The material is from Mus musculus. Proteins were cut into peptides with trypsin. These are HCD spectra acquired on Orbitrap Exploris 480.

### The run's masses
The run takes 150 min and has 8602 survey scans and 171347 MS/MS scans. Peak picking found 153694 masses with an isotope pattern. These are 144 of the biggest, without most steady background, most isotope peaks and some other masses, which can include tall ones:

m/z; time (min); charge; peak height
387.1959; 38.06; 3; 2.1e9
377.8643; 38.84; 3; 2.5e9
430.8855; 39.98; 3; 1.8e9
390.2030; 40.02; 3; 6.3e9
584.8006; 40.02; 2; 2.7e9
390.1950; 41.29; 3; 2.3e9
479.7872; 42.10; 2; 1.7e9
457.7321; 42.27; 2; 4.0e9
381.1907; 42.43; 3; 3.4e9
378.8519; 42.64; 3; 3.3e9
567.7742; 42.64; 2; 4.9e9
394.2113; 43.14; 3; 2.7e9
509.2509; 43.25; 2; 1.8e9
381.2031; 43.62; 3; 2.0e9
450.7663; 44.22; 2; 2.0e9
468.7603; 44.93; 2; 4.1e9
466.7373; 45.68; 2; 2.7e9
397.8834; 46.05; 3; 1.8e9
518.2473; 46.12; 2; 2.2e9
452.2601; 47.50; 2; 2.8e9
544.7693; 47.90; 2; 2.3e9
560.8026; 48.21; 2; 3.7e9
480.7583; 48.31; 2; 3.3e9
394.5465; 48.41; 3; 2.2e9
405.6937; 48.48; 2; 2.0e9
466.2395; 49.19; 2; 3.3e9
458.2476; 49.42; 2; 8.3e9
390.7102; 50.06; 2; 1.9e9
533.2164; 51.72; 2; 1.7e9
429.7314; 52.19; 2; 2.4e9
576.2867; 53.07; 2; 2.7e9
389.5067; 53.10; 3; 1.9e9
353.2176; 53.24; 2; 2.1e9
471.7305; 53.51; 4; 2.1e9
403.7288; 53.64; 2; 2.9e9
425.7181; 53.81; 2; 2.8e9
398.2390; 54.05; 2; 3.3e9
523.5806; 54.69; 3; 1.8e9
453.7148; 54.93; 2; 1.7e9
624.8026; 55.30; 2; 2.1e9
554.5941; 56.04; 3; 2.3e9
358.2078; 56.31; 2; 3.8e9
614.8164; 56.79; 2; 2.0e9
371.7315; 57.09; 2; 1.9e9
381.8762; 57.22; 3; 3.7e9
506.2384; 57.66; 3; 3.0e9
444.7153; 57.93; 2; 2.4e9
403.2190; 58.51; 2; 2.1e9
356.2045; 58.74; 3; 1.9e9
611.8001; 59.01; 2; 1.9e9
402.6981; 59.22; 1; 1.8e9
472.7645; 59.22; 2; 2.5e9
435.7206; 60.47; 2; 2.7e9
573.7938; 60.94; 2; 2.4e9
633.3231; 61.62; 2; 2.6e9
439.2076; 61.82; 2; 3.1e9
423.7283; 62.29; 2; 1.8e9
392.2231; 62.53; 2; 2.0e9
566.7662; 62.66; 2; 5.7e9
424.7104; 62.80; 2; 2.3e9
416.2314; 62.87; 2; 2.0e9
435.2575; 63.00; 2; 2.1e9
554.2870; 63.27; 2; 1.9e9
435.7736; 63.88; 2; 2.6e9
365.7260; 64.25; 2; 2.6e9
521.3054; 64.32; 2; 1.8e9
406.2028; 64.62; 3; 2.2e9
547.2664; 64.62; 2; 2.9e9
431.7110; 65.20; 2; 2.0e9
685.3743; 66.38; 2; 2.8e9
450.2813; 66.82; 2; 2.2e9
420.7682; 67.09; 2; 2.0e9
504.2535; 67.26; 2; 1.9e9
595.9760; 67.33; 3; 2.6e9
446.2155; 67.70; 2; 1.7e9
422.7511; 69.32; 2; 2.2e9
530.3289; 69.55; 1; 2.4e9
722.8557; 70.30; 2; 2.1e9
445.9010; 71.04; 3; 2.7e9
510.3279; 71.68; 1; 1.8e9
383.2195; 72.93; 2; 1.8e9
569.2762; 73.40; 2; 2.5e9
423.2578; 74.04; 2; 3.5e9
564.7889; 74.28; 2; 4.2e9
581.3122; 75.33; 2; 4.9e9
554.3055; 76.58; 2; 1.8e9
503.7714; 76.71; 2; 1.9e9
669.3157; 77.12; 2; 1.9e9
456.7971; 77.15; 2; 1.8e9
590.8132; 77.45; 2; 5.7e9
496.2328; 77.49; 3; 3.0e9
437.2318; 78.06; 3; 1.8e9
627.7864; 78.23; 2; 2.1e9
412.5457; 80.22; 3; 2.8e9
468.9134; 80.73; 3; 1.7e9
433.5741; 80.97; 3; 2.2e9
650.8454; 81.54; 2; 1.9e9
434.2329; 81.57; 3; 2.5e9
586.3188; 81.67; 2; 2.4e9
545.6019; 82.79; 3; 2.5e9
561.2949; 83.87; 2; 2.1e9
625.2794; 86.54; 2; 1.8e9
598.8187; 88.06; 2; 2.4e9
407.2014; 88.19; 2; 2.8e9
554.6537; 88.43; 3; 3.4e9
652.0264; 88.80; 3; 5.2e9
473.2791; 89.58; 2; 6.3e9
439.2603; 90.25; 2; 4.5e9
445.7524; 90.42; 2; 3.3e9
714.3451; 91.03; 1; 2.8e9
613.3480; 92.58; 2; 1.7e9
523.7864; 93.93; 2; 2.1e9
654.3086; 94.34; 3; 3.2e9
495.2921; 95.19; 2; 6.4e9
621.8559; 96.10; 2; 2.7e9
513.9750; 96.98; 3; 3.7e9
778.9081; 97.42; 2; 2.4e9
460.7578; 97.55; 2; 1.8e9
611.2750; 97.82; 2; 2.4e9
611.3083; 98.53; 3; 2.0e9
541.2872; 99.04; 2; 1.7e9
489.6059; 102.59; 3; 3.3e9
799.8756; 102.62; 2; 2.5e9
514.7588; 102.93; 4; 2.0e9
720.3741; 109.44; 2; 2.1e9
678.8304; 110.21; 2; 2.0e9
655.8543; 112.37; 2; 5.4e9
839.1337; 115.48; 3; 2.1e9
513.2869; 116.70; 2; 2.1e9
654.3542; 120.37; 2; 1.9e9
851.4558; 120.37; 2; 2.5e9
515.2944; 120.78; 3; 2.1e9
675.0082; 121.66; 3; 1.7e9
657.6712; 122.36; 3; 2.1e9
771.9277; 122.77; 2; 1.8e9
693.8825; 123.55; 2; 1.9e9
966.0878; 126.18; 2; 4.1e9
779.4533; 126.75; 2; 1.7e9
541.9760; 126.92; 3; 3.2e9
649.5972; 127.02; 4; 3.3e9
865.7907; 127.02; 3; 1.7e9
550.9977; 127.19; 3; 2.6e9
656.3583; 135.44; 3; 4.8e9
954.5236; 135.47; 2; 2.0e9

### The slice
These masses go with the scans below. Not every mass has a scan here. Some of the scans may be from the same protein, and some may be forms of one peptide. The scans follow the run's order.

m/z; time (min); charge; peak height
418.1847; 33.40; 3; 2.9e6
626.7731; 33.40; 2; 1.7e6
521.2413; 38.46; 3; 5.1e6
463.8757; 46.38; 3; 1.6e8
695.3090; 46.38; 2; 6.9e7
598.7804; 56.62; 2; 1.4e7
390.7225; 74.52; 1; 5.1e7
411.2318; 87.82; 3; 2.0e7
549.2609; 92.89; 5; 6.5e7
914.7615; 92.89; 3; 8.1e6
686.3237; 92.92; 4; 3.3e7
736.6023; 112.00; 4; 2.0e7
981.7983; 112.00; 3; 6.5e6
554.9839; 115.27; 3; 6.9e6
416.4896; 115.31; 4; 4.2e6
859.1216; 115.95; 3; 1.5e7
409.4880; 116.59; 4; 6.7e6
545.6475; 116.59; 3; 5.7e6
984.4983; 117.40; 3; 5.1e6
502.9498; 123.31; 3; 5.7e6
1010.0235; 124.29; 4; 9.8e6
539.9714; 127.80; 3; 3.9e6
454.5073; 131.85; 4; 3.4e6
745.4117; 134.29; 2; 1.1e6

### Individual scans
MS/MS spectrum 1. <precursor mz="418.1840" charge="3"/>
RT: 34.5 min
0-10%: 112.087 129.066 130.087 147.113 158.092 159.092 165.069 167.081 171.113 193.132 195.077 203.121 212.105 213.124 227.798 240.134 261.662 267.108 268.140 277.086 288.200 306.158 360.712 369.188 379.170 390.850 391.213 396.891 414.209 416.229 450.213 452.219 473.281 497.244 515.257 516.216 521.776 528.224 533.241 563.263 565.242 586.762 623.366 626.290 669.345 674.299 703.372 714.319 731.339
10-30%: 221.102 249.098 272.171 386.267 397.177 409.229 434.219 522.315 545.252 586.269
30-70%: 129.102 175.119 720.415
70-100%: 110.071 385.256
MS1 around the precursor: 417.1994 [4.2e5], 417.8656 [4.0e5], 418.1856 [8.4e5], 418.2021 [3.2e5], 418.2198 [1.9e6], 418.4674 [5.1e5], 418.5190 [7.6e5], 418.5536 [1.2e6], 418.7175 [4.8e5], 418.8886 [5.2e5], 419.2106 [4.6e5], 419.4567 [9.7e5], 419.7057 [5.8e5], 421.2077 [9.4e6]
Rank 1: QREM[Oxidation]EEQMR
ID confidence: 90%
Competing matches: QREMEEQM[Oxidation]R - 5%
Protein: Splicing factor, proline- and glutamine-rich (Sfpq, Q8VIJ6)
Fragment assignments, taking the likeliest candidate: [(112.087, "imm. R-NH3"), (158.092, "y1-NH3"), (175.119, "y1"), (268.140, "b2-NH3"), (306.158, "y2"), (397.177, "b3-NH3"), (414.209, "b3"), (434.219, "y3"), (497.244, "b4-CH4SO"), (545.252, "y4-H2O"), (563.263, "y4"), (626.290, "b5-CH4SO"), (674.299, "y5-H2O")]

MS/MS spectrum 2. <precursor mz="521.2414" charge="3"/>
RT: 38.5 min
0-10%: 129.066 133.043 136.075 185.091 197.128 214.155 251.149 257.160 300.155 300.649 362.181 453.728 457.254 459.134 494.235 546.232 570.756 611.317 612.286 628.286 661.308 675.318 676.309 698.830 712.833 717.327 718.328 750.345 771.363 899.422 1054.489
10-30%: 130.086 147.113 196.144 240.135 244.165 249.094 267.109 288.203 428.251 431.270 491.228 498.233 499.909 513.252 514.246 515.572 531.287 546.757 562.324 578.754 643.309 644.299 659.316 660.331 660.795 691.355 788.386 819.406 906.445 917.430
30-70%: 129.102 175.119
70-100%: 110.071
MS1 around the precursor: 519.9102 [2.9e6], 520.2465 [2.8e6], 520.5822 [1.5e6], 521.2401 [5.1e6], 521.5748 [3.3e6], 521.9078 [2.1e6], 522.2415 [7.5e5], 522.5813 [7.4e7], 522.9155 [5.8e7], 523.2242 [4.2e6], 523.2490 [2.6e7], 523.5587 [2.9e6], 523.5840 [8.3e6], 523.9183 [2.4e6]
Rank 1: M[Oxidation]EELHSQEMQKR
ID confidence: 80%
Competing matches: RM[Oxidation]EELHSQEMQK - 20%
Protein: Splicing factor, proline- and glutamine-rich (Sfpq, Q8VIJ6), if the peptide is right
Fragment assignments, taking the likeliest candidate: [(110.071, "imm. H"), (175.119, "y1"), (249.094, "a2"), (431.270, "y3"), (453.728, "y7^2"), (499.909, "p-CH4SO^3"), (513.252, "y8-H2O^2"), (515.572, "p-NH3^3"), (643.309, "y10^2"), (691.355, "y5"), (698.830, "y11-H2O^2"), (819.406, "y6"), (906.445, "y7")]

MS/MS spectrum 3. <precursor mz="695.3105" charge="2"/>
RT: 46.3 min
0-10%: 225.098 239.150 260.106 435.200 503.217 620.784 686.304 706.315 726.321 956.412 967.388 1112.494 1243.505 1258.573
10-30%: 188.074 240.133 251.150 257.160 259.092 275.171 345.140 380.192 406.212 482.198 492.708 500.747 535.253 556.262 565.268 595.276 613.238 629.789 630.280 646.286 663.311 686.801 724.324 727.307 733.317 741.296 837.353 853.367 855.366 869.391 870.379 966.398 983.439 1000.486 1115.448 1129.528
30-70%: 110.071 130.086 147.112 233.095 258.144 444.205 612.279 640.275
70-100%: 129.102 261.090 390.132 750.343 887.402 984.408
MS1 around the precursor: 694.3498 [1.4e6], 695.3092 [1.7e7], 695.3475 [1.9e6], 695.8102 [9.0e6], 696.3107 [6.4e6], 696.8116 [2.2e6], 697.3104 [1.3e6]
Rank 1: MEELHSQEMQK
ID confidence: 99%
Competing matches: none
Protein: Splicing factor, proline- and glutamine-rich (Sfpq, Q8VIJ6)
Fragment assignments: [(110.071, "imm. H"), (129.102, "y1-H2O"), (130.086, "y1-NH3"), (147.112, "y1"), (225.098, "int HS"), (233.095, "a2"), (251.150, "int LH"), (257.160, "y2-H2O"), (258.144, "y2-NH3"), (259.092, "int EE"), (260.106, "int MQ"), (261.090, "b2"), (275.171, "y2"), (345.140, "int SQE"), (380.192, "int ELH"), (390.132, "b3"), (406.212, "y3"), (435.200, "y7-H2O^2"), (444.205, "y7^2"), (482.198, "int HSQE"), (492.708, "b8^2"), (500.747, "y8^2"), (503.217, "b4"), (535.253, "y4"), (556.262, "y9-H2O^2"), (565.268, "y9^2"), (612.279, "a5"), (620.784, "y10-H2O^2"), (629.789, "y10^2"), (640.275, "b5"), (646.286, "y5-NH3"), (663.311, "y5"), (686.304, "p-H2O^2"), (686.801, "p-NH3^2"), (727.307, "b6"), (733.317, "y6-NH3"), (750.343, "y6"), (837.353, "b7-H2O"), (855.366, "b7"), (869.391, "y7-H2O"), (870.379, "y7-NH3"), (887.402, "y7"), (956.412, "a8"), (966.398, "b8-H2O"), (967.388, "b8-NH3"), (984.408, "b8"), (1000.486, "y8"), (1112.494, "y9-NH3"), (1115.448, "b9"), (1129.528, "y9"), (1243.505, "b10"), (1258.573, "y10")]

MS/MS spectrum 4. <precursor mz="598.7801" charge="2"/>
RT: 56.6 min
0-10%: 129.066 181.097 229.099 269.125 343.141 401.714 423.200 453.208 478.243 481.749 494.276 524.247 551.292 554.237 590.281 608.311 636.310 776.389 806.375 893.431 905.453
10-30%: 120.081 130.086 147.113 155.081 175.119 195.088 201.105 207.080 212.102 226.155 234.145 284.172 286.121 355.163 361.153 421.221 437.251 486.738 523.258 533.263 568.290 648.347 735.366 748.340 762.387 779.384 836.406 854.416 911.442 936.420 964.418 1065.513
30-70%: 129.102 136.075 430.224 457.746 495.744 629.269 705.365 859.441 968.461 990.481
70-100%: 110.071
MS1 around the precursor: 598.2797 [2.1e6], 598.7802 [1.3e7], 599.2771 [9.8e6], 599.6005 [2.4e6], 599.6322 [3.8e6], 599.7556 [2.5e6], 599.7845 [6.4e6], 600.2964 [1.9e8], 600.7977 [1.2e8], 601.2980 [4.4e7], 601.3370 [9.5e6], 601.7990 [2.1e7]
Rank 1: MPGGPKPGGGPGMG
ID confidence: 99%
Competing matches: none
Protein: Splicing factor, proline- and glutamine-rich (Sfpq, Q8VIJ6)
Fragment assignments: [(201.105, "a2"), (207.080, "y2"), (212.102, "int PGG"), (229.099, "b2"), (269.125, "int PGGG"), (286.121, "b3"), (343.141, "b4"), (361.153, "y4"), (423.200, "int PGGGPG"), (437.251, "int PGGPK"), (486.738, "b12-H2O^2"), (495.744, "b12^2"), (533.263, "y13^2"), (568.290, "b6"), (629.269, "y8"), (779.384, "b9"), (836.406, "b10"), (854.416, "y10"), (911.442, "y11"), (968.461, "y12"), (990.481, "b12"), (1065.513, "y13")]

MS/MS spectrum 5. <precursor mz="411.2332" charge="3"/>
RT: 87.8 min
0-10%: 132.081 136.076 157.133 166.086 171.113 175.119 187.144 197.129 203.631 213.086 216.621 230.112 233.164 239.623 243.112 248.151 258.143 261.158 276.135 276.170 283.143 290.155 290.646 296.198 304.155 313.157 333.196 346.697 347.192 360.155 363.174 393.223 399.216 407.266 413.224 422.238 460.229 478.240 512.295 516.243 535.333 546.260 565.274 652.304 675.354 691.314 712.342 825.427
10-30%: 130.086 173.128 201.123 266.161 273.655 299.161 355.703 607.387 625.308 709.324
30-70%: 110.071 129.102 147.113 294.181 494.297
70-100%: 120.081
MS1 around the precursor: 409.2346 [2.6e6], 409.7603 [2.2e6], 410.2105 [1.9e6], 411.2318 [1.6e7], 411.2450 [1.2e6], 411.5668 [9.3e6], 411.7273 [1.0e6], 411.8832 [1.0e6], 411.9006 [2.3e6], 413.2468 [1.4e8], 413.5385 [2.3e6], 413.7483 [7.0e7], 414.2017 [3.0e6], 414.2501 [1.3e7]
Rank 1: HKPDFISLFK
ID confidence: 99%
Competing matches: none
Protein: MKIAA0225 protein (Nup205, Q6ZQG1)
Fragment assignments: [(110.071, "imm. H"), (120.081, "imm. F"), (129.102, "y1-H2O"), (130.086, "y1-NH3"), (147.113, "y1"), (173.128, "int IS-CO"), (201.123, "int IS"), (213.086, "int PD"), (233.164, "int FI-CO"), (239.623, "b4^2"), (248.151, "b2-H2O"), (261.158, "int FI"), (266.161, "b2"), (276.170, "y2-H2O"), (294.181, "y2"), (304.155, "b5-H2O^2"), (313.157, "b5^2"), (360.155, "int PDF"), (407.266, "y3"), (460.229, "b4-H2O"), (478.240, "b4"), (494.297, "y4"), (607.387, "y5"), (625.308, "b5"), (825.427, "b7")]

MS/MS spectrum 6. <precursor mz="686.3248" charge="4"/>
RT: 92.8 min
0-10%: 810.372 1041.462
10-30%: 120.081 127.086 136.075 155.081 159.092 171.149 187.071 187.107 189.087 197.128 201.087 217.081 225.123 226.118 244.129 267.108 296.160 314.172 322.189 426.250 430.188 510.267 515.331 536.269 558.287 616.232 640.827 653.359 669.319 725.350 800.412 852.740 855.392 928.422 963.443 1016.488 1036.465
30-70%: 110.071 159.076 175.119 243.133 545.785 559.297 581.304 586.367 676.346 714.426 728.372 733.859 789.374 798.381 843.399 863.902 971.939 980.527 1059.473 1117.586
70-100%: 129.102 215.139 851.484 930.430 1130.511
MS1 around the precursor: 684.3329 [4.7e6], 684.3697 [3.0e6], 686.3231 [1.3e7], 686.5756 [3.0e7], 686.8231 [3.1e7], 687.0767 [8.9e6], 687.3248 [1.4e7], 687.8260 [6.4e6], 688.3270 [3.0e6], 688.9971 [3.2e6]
Rank 1: DAKDKLESEMEDAYHEHQANLLR
ID confidence: 99%
Competing matches: none
Protein: Splicing factor, proline- and glutamine-rich (Sfpq, Q8VIJ6)
Fragment assignments: [(110.071, "imm. H"), (136.075, "imm. Y"), (159.076, "a2"), (175.119, "y1"), (187.071, "b2"), (189.087, "int ES-CO"), (217.081, "int ES"), (244.129, "int KD"), (267.108, "int HE"), (426.250, "y7^2"), (515.331, "y4"), (558.287, "b5"), (559.297, "y9^2"), (586.367, "y5"), (640.827, "y10^2"), (653.359, "b6-H2O"), (676.346, "y11^2"), (714.426, "y6"), (725.350, "y12-NH3^2"), (733.859, "y12^2"), (789.374, "y13-H2O^2"), (798.381, "y13^2"), (800.412, "b7"), (851.484, "y7"), (852.740, "y21^3"), (855.392, "y14-NH3^2"), (863.902, "y14^2"), (928.422, "y15^2"), (971.939, "y16^2"), (980.527, "y8"), (1016.488, "b9"), (1036.465, "y17^2"), (1117.586, "y9"), (1130.511, "b10-NH3")]
Probable co-eluting peptide: ELAESDFASTFR [z=2] - b2 243.133, b3 314.172, y2 322.189, y4 510.267, y5 581.304, y6 728.372, y7 843.399, y8 930.430, y9 1059.473

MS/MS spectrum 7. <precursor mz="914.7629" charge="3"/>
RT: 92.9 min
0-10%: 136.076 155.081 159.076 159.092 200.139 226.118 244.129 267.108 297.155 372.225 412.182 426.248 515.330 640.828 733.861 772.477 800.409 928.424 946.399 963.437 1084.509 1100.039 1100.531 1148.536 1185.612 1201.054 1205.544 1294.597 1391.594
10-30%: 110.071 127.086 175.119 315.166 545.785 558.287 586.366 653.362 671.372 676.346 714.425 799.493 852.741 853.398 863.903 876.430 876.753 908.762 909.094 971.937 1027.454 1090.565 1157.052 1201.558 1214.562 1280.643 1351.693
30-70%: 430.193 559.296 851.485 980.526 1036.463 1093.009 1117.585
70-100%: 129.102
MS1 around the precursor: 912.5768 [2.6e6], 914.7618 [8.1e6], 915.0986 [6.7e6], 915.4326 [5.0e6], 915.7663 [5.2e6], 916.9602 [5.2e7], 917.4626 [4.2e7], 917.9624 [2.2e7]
The same neutral mass as scan 6, at another charge and at about the same time. Recurring here: that scan's y10^2, y11^2, y12^2, y14^2, y15^2, y16^2, y17^2 and y21^3.
Rank 1: DAKDKLESEMEDAYHEHQANLLR
ID confidence: 99%
Competing matches: none
Protein: Splicing factor, proline- and glutamine-rich (Sfpq, Q8VIJ6)
Fragment assignments: [(110.071, "imm. H"), (136.076, "imm. Y"), (159.076, "a2"), (175.119, "y1"), (200.139, "int AK"), (244.129, "int KD"), (267.108, "int HE"), (297.155, "b3-H2O"), (315.166, "b3"), (372.225, "int KDK"), (412.182, "b4-H2O"), (426.248, "y7^2"), (430.193, "b4"), (515.330, "y4"), (558.287, "b5"), (559.296, "y9^2"), (586.366, "y5"), (640.828, "y10^2"), (653.362, "b6-H2O"), (671.372, "b6"), (676.346, "y11^2"), (714.425, "y6"), (733.861, "y12^2"), (800.409, "b7"), (851.485, "y7"), (852.741, "y21^3"), (863.903, "y14^2"), (908.762, "p-H2O^3"), (909.094, "p-NH3^3"), (928.424, "y15^2"), (946.399, "b16^2"), (971.937, "y16^2"), (980.526, "y8"), (1027.454, "y17-H2O^2"), (1036.463, "y17^2"), (1093.009, "y18^2"), (1117.585, "y9"), (1148.536, "y19-NH3^2"), (1157.052, "y19^2"), (1214.562, "y20^2"), (1280.643, "y10"), (1351.693, "y11"), (1391.594, "b12")]

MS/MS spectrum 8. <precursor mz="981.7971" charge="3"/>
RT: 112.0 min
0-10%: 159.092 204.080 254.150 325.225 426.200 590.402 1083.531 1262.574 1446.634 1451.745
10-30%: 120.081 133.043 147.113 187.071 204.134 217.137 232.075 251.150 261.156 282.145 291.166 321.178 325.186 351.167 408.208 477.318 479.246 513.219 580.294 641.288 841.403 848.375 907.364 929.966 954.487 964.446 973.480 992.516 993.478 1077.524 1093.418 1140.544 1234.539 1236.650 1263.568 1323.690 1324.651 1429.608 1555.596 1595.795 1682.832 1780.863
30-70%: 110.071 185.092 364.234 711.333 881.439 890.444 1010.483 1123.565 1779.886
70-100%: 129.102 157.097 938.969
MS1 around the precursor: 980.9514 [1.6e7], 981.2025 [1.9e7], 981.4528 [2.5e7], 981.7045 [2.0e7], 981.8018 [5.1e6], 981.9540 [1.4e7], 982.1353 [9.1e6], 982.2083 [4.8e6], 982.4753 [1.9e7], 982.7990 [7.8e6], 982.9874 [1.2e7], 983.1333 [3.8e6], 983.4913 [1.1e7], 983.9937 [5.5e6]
Rank 1: KLMSSNSTDLPLNIEC[Carbamidomethyl]FMNDKDVSGK
ID confidence: 90%
Competing matches: none
Fragment assignments: [(120.081, "imm. F"), (129.102, "y1-H2O"), (133.043, "imm. C(cam)"), (147.113, "y1"), (204.134, "y2"), (291.166, "y3"), (964.446, "b9"), (1077.524, "b10"), (1140.544, "y10"), (1429.608, "y12")]

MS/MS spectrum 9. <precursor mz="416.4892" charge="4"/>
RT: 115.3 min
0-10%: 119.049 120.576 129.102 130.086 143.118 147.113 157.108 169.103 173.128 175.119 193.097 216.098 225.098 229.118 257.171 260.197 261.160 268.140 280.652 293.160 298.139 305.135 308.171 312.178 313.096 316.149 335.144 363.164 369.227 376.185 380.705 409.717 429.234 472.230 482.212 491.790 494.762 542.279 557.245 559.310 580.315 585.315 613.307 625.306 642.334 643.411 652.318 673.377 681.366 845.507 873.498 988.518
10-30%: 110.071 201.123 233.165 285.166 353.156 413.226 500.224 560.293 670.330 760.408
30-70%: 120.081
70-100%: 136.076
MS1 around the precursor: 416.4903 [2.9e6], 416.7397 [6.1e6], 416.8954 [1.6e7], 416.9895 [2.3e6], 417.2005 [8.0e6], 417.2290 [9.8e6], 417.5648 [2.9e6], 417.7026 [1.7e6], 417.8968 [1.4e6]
Rank 1: RQPEAVHLLDMILK
ID confidence: 90%
Competing matches: none
Protein: MKIAA0225 protein (Nup205, Q6ZQG1)
Fragment assignments: [(110.071, "imm. H"), (129.102, "y1-H2O"), (130.086, "y1-NH3"), (147.113, "y1"), (257.171, "a2"), (260.197, "y2"), (268.140, "b2-NH3"), (285.166, "b2"), (409.717, "b7^2"), (491.790, "y8^2"), (580.315, "b10^2"), (681.366, "b6")]
Probable co-eluting peptide: FLDLSLFTHR [z=3] - y1 175.119, b2 261.160, y2 312.178, b3 376.185, y3 413.226, y4 560.293, y5 673.377, y6 760.408, y7 873.498, y8 988.518

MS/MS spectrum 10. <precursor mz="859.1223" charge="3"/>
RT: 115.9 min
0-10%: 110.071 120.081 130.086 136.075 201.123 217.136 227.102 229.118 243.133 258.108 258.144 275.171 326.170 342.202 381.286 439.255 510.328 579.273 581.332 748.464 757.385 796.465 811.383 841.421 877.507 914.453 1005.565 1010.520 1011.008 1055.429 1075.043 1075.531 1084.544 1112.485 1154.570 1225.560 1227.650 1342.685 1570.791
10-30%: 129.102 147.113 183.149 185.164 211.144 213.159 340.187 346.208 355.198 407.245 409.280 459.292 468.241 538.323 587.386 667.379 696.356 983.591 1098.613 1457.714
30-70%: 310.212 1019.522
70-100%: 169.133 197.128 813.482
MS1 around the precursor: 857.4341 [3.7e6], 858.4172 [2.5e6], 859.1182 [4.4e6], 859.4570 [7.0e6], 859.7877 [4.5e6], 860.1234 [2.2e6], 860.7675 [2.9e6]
Rank 1: PVIVEPLEQLDDEDGLPEKLAQK
ID confidence: 99%
Competing matches: none
Protein: Splicing factor, proline- and glutamine-rich (Sfpq, Q8VIJ6)
Fragment assignments: [(129.102, "y1-H2O"), (130.086, "y1-NH3"), (147.113, "y1"), (169.133, "a2"), (183.149, "int PL-CO"), (185.164, "int VI-CO"), (197.128, "b2"), (201.123, "int VE-CO"), (211.144, "int PL"), (213.159, "int VI"), (227.102, "int EP"), (229.118, "int VE"), (243.133, "int LE"), (258.108, "int EQ"), (258.144, "y2-NH3"), (275.171, "y2"), (310.212, "b3"), (326.170, "int VEP"), (340.187, "int EPL"), (342.202, "int IVE"), (346.208, "y3"), (355.198, "int PEK"), (381.286, "a4"), (407.245, "y7^2"), (409.280, "b4"), (439.255, "int IVEP"), (459.292, "y4"), (510.328, "a5"), (538.323, "b5"), (581.332, "int PLEQL"), (587.386, "y5"), (667.379, "int PEKLAQ"), (696.356, "int PLEQLD"), (748.464, "b7"), (813.482, "y7"), (841.421, "y15-NH3^2"), (877.507, "b8"), (914.453, "y16^2"), (983.591, "y9"), (1005.565, "b9"), (1010.520, "y18-H2O^2"), (1011.008, "y18-NH3^2"), (1019.522, "y18^2"), (1075.043, "y19-H2O^2"), (1075.531, "y19-NH3^2"), (1098.613, "y10"), (1227.650, "y11"), (1342.685, "y12"), (1457.714, "y13"), (1570.791, "y14")]

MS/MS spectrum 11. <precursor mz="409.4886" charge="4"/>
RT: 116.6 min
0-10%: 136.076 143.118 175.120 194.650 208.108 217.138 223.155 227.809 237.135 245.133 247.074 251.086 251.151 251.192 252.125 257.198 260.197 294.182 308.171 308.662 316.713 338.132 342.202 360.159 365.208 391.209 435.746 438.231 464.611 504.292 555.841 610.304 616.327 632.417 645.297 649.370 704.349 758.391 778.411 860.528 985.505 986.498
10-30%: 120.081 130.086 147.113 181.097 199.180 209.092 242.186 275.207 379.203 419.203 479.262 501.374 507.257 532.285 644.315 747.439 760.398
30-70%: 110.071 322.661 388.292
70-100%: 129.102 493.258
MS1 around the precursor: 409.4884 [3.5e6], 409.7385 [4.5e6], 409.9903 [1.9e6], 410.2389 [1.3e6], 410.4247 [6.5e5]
Rank 1: QPEAVHLLDMILKK
ID confidence: 99%
Competing matches: none
Protein: MKIAA0225 protein (Nup205, Q6ZQG1)
Fragment assignments: [(110.071, "imm. H"), (129.102, "y1-H2O"), (130.086, "y1-NH3"), (147.113, "y1"), (194.650, "y3^2"), (208.108, "b2-H2O"), (209.092, "b2-NH3"), (217.138, "int MI-CO"), (223.155, "int HL-CO"), (237.135, "int VH"), (242.186, "int LK"), (245.133, "int MI"), (247.074, "int DM"), (251.151, "int HL"), (251.192, "y4^2"), (257.198, "y2-H2O"), (275.207, "y2"), (308.171, "int AVH"), (316.713, "y5^2"), (322.661, "b6-H2O^2"), (338.132, "b3-NH3"), (342.202, "int LLD"), (360.159, "int LDM"), (379.203, "b7-H2O^2"), (388.292, "y3"), (435.746, "b8-H2O^2"), (479.262, "int HLLD"), (493.258, "b9-H2O^2"), (501.374, "y4"), (507.257, "b5-H2O"), (555.841, "y9^2"), (632.417, "y5"), (644.315, "b6-H2O"), (645.297, "b6-NH3"), (747.439, "y6"), (758.391, "b7-NH3"), (860.528, "y7"), (985.505, "b9-H2O"), (986.498, "b9-NH3")]

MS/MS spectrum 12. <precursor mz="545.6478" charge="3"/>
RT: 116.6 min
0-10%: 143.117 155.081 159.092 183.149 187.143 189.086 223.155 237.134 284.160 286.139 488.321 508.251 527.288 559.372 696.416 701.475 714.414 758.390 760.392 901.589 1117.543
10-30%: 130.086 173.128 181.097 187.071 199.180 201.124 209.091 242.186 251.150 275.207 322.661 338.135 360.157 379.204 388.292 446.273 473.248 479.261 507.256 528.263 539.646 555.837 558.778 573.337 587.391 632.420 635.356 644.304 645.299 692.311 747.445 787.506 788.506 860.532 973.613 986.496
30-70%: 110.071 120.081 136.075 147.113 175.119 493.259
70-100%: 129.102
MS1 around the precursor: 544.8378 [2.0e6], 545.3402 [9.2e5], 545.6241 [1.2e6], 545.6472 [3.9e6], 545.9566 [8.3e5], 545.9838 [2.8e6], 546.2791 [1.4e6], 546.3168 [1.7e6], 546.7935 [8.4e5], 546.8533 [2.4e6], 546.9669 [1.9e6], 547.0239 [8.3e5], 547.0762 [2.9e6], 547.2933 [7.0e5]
Same neutral mass as scan 11, at another charge and at about the same time. Recurring here: scan 11's y1, y2, y3, y5, y6, y7 and y9^2.
Rank 1: QPEAVHLLDMILKK
ID confidence: 99%
Competing matches: none
Protein: MKIAA0225 protein (Nup205, Q6ZQG1)
Fragment assignments: [(110.071, "imm. H"), (129.102, "y1-H2O"), (130.086, "y1-NH3"), (147.113, "y1"), (209.091, "b2-NH3"), (223.155, "int HL-CO"), (237.134, "int VH"), (242.186, "int LK"), (251.150, "int HL"), (275.207, "y2"), (322.661, "b6-H2O^2"), (338.135, "b3-NH3"), (360.157, "int LDM"), (379.204, "b7-H2O^2"), (388.292, "y3"), (479.261, "int HLLD"), (493.259, "b9-H2O^2"), (507.256, "b5-H2O"), (539.646, "p-H2O^3"), (555.837, "y9^2"), (558.778, "b10-H2O^2"), (632.420, "y5"), (644.304, "b6-H2O"), (645.299, "b6-NH3"), (696.416, "y12-H2O^2"), (747.445, "y6"), (758.390, "b7-NH3"), (860.532, "y7"), (973.613, "y8"), (986.496, "b9-NH3"), (1117.543, "b10-NH3")]

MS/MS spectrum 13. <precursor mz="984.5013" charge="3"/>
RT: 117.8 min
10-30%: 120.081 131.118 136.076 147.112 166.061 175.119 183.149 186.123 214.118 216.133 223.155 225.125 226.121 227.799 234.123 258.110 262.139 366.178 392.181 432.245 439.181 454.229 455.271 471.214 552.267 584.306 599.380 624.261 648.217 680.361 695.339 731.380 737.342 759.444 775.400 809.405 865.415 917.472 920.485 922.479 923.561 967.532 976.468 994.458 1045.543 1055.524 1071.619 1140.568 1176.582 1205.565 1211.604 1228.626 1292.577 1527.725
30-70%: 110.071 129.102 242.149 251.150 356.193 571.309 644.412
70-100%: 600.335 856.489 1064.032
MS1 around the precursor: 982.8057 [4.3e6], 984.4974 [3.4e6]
Rank 1: LQNVEQLPPDEIKELC[Carbamidomethyl]QSVMPAGIDK
ID confidence: 90%
Competing matches: none
Protein: MKIAA0225 protein (Nup205, Q6ZQG1)
Fragment assignments: [(129.102, "y1-H2O"), (147.112, "y1"), (225.125, "b2-NH3"), (242.149, "b2"), (262.139, "y2"), (356.193, "b3"), (432.245, "y4"), (439.181, "int PPDE"), (454.229, "int PAGID"), (552.267, "int PPDEI"), (584.306, "b5"), (600.335, "y6"), (680.361, "int PPDEIK"), (695.339, "b6-NH3"), (731.380, "y7"), (917.472, "y9"), (1045.543, "y10"), (1055.524, "y19-NH3^2"), (1064.032, "y19^2"), (1176.582, "b20^2"), (1205.565, "y11")]

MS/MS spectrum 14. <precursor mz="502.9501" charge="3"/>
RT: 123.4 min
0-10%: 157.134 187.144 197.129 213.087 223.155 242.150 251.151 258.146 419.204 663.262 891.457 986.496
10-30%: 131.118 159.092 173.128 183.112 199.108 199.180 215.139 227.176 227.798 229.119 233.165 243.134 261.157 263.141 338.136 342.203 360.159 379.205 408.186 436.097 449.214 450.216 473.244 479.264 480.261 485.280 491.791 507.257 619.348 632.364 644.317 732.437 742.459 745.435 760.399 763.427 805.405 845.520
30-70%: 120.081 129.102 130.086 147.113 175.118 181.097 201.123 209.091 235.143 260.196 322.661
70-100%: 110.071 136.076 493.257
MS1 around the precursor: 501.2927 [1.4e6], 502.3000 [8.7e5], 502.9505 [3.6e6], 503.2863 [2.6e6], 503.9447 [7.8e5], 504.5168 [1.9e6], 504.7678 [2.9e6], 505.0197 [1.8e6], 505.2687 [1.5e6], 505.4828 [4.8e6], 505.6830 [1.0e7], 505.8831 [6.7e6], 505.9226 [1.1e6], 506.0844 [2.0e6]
Compared with scan 12, this peptide measures about 128.09 Da lighter. Shared peaks include that scan's y1. Moved by the same mass, divided by the ion's charge: that scan's y3 to 260.196 (y2 here), y6 to 619.348 (y5 here), y7 to 732.437 (y6 here), y8 to 845.520 (y7 here), y9^2 to 491.791 (y8^2 here).
Rank 1: QPEAVHLLDMILK
ID confidence: 99%
Competing matches: none
Protein: MKIAA0225 protein (Nup205, Q6ZQG1)
Fragment assignments: [(110.071, "imm. H"), (129.102, "y1-H2O"), (130.086, "y1-NH3"), (147.113, "y1"), (187.144, "y3^2"), (199.180, "int LL-CO"), (201.123, "int LD-CO"), (209.091, "b2-NH3"), (223.155, "int HL-CO"), (227.176, "int LL"), (229.119, "int LD"), (251.151, "int HL"), (260.196, "y2"), (322.661, "b6-H2O^2"), (338.136, "b3-NH3"), (342.203, "int LLD"), (360.159, "int LDM"), (379.205, "b7-H2O^2"), (408.186, "b4-H2O"), (473.244, "int LLDM"), (479.264, "int HLLD"), (491.791, "y8^2"), (493.257, "b9-H2O^2"), (507.257, "b5-H2O"), (619.348, "y5"), (632.364, "y11-H2O^2"), (644.317, "b6-H2O"), (732.437, "y6"), (845.520, "y7"), (986.496, "b9-NH3")]

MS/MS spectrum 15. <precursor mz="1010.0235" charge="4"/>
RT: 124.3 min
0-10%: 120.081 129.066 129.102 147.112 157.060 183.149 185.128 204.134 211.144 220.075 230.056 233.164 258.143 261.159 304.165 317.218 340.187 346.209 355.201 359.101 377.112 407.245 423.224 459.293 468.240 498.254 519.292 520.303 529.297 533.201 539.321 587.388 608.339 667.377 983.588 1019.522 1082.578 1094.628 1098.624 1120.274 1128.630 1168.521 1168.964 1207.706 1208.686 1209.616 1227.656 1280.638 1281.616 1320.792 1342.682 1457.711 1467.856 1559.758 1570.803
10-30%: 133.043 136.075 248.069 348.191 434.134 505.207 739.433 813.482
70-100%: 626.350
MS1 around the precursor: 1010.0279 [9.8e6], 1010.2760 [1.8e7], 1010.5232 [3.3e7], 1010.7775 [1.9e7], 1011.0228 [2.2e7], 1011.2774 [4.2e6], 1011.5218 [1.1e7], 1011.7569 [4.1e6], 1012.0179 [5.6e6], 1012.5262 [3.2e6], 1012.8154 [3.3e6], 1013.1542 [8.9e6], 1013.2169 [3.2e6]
Against scan 10, this peptide measures about 1461.72 Da heavier. Shared peaks include that scan's y7^2, y9, y10, y11, y12, y13, y14 and y18^2.
Rank 1: C[Carbamidomethyl]SEGVFLLTTTPRPVIVEPLEQLDDEDGLPEKLAQK
ID confidence: 90%
Competing matches: none
Protein: Splicing factor, proline- and glutamine-rich (Sfpq, Q8VIJ6)
Fragment assignments: [(120.081, "imm. F"), (129.102, "y1-H2O"), (133.043, "a1"), (147.112, "y1"), (220.075, "a2"), (230.056, "b2-H2O"), (248.069, "b2"), (258.143, "y2-NH3"), (304.165, "int GVF"), (340.187, "int EPL"), (346.209, "y3"), (359.101, "b3-H2O"), (377.112, "b3"), (407.245, "y7^2"), (434.134, "b4"), (459.293, "y4"), (505.207, "a5"), (533.201, "b5"), (539.321, "int PEKLA"), (587.388, "y5"), (667.377, "int PEKLAQ"), (813.482, "y7"), (983.588, "y9"), (1019.522, "y18^2"), (1098.624, "y10"), (1168.964, "y31^3"), (1227.656, "y11"), (1342.682, "y12"), (1457.711, "y13"), (1570.803, "y14")]
Probable co-eluting peptide: ALYLSDNDFEILPPDIGK [z=2] - b2 185.128, y2 204.134, y3 317.218, b3 348.191, y5 529.297, y6 626.350, y7 739.433, y10 1128.630, b10 1168.521, y14 1559.758

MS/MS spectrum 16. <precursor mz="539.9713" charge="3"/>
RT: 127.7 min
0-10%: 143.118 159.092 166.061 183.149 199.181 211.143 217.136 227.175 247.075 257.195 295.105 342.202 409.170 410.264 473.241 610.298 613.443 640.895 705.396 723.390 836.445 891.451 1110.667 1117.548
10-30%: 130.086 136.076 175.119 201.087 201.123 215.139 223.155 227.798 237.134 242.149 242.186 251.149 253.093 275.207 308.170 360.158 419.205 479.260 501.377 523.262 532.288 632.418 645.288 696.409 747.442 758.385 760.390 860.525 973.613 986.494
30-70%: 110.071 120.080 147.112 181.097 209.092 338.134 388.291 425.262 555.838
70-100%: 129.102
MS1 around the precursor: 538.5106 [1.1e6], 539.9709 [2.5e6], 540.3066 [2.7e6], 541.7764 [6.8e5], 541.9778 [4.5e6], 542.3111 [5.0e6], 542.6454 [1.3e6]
Against scan 12, the neutral mass is about 17.03 Da lighter. Recurring here: scan 12's y1, y2, y3, y5, y6, y7, y8 and y9^2.
Rank 1: [Gln->pyro-Glu]-QPEAVHLLDMILKK
ID confidence: 99%
Competing matches: none
Protein: MKIAA0225 protein (Nup205, Q6ZQG1)
Fragment assignments: [(110.071, "imm. H"), (129.102, "y1-H2O"), (130.086, "y1-NH3"), (147.112, "y1"), (181.097, "a2"), (199.181, "int LL-CO"), (201.087, "int EA"), (209.092, "b2"), (223.155, "int HL-CO"), (227.175, "int LL"), (237.134, "int VH"), (242.186, "int LK"), (247.075, "int DM"), (251.149, "int HL"), (257.195, "y2-H2O"), (275.207, "y2"), (308.170, "int AVH"), (338.134, "b3"), (342.202, "int LLD"), (360.158, "int LDM"), (388.291, "y3"), (409.170, "b4"), (473.241, "int LLDM"), (479.260, "int HLLD"), (501.377, "y4"), (555.838, "y9^2"), (632.418, "y5"), (640.895, "y11^2"), (696.409, "y12-H2O^2"), (747.442, "y6"), (758.385, "b7"), (860.525, "y7"), (973.613, "y8"), (986.494, "b9"), (1110.667, "y9")]

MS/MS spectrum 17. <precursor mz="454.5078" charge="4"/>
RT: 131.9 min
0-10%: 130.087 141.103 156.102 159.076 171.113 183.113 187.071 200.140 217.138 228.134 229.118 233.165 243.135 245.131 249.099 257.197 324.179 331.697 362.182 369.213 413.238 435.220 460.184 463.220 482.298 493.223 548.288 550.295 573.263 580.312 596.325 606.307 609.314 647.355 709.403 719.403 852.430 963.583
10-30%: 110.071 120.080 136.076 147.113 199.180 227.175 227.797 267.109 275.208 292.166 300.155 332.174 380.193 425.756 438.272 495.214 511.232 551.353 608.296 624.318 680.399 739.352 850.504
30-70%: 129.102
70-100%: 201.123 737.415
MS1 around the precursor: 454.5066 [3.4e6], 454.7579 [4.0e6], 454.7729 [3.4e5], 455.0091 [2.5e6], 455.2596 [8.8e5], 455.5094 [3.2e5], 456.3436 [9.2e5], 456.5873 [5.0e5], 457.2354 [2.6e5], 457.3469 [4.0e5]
Rank 1: DLEHLMLLIGELYKK
ID confidence: 99%
Competing matches: none
Protein: MKIAA0225 protein (Nup205, Q6ZQG1)
Fragment assignments: [(110.071, "imm. H"), (129.102, "y1-H2O"), (130.087, "y1-NH3"), (136.076, "imm. Y"), (147.113, "y1"), (159.076, "int GE-CO"), (171.113, "int IG"), (187.071, "int GE"), (199.180, "int LL-CO"), (201.123, "a2"), (217.138, "int LM-CO"), (227.175, "int LL"), (229.118, "b2"), (243.135, "int LE"), (245.131, "int LM"), (249.099, "int EH-H2O"), (257.197, "y2-H2O"), (267.109, "int EH"), (275.208, "y2"), (292.166, "int YK"), (300.155, "int IGE"), (331.697, "y5-H2O^2"), (362.182, "int LEH-H2O"), (369.213, "y6^2"), (380.193, "int LEH"), (413.238, "int LIGE"), (425.756, "y7^2"), (438.272, "y3"), (463.220, "int GELY"), (482.298, "y8^2"), (511.232, "int EHLM"), (551.353, "y4"), (680.399, "y5"), (719.403, "y6-H2O"), (737.415, "y6"), (739.352, "b6"), (850.504, "y7"), (852.430, "b7"), (963.583, "y8")]

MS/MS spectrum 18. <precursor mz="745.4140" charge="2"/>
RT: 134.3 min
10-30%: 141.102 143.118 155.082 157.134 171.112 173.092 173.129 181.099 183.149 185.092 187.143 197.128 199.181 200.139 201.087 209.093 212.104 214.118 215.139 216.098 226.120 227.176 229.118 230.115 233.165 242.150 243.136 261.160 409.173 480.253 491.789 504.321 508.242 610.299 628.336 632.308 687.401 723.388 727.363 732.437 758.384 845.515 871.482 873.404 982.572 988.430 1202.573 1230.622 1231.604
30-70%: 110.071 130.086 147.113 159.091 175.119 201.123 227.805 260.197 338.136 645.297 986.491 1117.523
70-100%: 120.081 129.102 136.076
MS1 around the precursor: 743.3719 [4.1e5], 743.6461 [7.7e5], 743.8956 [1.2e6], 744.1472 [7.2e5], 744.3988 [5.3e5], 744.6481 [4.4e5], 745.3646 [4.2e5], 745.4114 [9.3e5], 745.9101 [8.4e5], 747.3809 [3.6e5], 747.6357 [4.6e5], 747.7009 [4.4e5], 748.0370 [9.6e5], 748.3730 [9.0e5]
Compared with scan 14, the neutral mass is about 17.02 Da lighter. The peaks in common include scan 14's y1, y2, y6, y7 and y8^2.
Rank 1: [Gln->pyro-Glu]-QPEAVHLLDMILK
ID confidence: 90%
Competing matches: none
Protein: MKIAA0225 protein (Nup205, Q6ZQG1)
Fragment assignments: [(110.071, "imm. H"), (129.102, "y1-H2O"), (130.086, "y1-NH3"), (147.113, "y1"), (181.099, "a2"), (209.093, "b2"), (260.197, "y2"), (338.136, "b3"), (409.173, "b4"), (491.789, "y8^2"), (504.321, "y4"), (508.242, "b5"), (645.297, "b6"), (732.437, "y6"), (758.384, "b7"), (845.515, "y7"), (871.482, "b8"), (982.572, "y8"), (986.491, "b9"), (1117.523, "b10"), (1230.622, "b11")]

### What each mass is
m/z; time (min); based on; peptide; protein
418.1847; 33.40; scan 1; QREM[Oxidation]EEQMR (site uncertain); Sfpq
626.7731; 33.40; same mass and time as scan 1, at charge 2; QREM[Oxidation]EEQMR (site uncertain); Sfpq
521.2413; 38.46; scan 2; M[Oxidation]EELHSQEMQKR (uncertain); Sfpq, if the peptide is right
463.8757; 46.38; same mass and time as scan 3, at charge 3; MEELHSQEMQK; Sfpq
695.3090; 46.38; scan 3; MEELHSQEMQK; Sfpq
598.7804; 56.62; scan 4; MPGGPKPGGGPGMG; Sfpq
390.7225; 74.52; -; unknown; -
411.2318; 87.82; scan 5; HKPDFISLFK; Nup205
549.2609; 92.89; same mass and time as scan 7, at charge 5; DAKDKLESEMEDAYHEHQANLLR; Sfpq
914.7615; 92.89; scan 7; DAKDKLESEMEDAYHEHQANLLR; Sfpq
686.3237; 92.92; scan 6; DAKDKLESEMEDAYHEHQANLLR; Sfpq
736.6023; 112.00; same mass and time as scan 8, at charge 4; KLMSSNSTDLPLNIEC[Carbamidomethyl]FMNDKDVSGK; -
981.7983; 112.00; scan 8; KLMSSNSTDLPLNIEC[Carbamidomethyl]FMNDKDVSGK; -
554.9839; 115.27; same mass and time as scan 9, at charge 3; RQPEAVHLLDMILK; Nup205
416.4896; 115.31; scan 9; RQPEAVHLLDMILK; Nup205
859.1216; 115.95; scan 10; PVIVEPLEQLDDEDGLPEKLAQK; Sfpq
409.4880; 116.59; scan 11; QPEAVHLLDMILKK; Nup205
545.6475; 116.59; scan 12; QPEAVHLLDMILKK; Nup205
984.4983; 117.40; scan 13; LQNVEQLPPDEIKELC[Carbamidomethyl]QSVMPAGIDK; Nup205
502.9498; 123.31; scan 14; QPEAVHLLDMILK; Nup205
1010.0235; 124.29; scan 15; C[Carbamidomethyl]SEGVFLLTTTPRPVIVEPLEQLDDEDGLPEKLAQK; Sfpq
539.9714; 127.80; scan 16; [Gln->pyro-Glu]-QPEAVHLLDMILKK; Nup205
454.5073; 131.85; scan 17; DLEHLMLLIGELYKK; Nup205
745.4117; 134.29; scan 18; [Gln->pyro-Glu]-QPEAVHLLDMILK; Nup205

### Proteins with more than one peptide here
- Scans 1, 3, 4, 6, 7, 10 and 15: 6 peptides of Splicing factor, proline- and glutamine-rich (Sfpq, Q8VIJ6). These scans cover residues 204-217, 423-458, 506-528, 541-551 and 574-582 of its 699 residues. Scan 2 may belong here too.
- Scans 5, 9, 11, 12, 13, 14, 16, 17 and 18: 6 peptides of MKIAA0225 protein (Nup205, Q6ZQG1). These scans cover residues 90-114, 497-511 and 1900-1925 of its 2067 residues.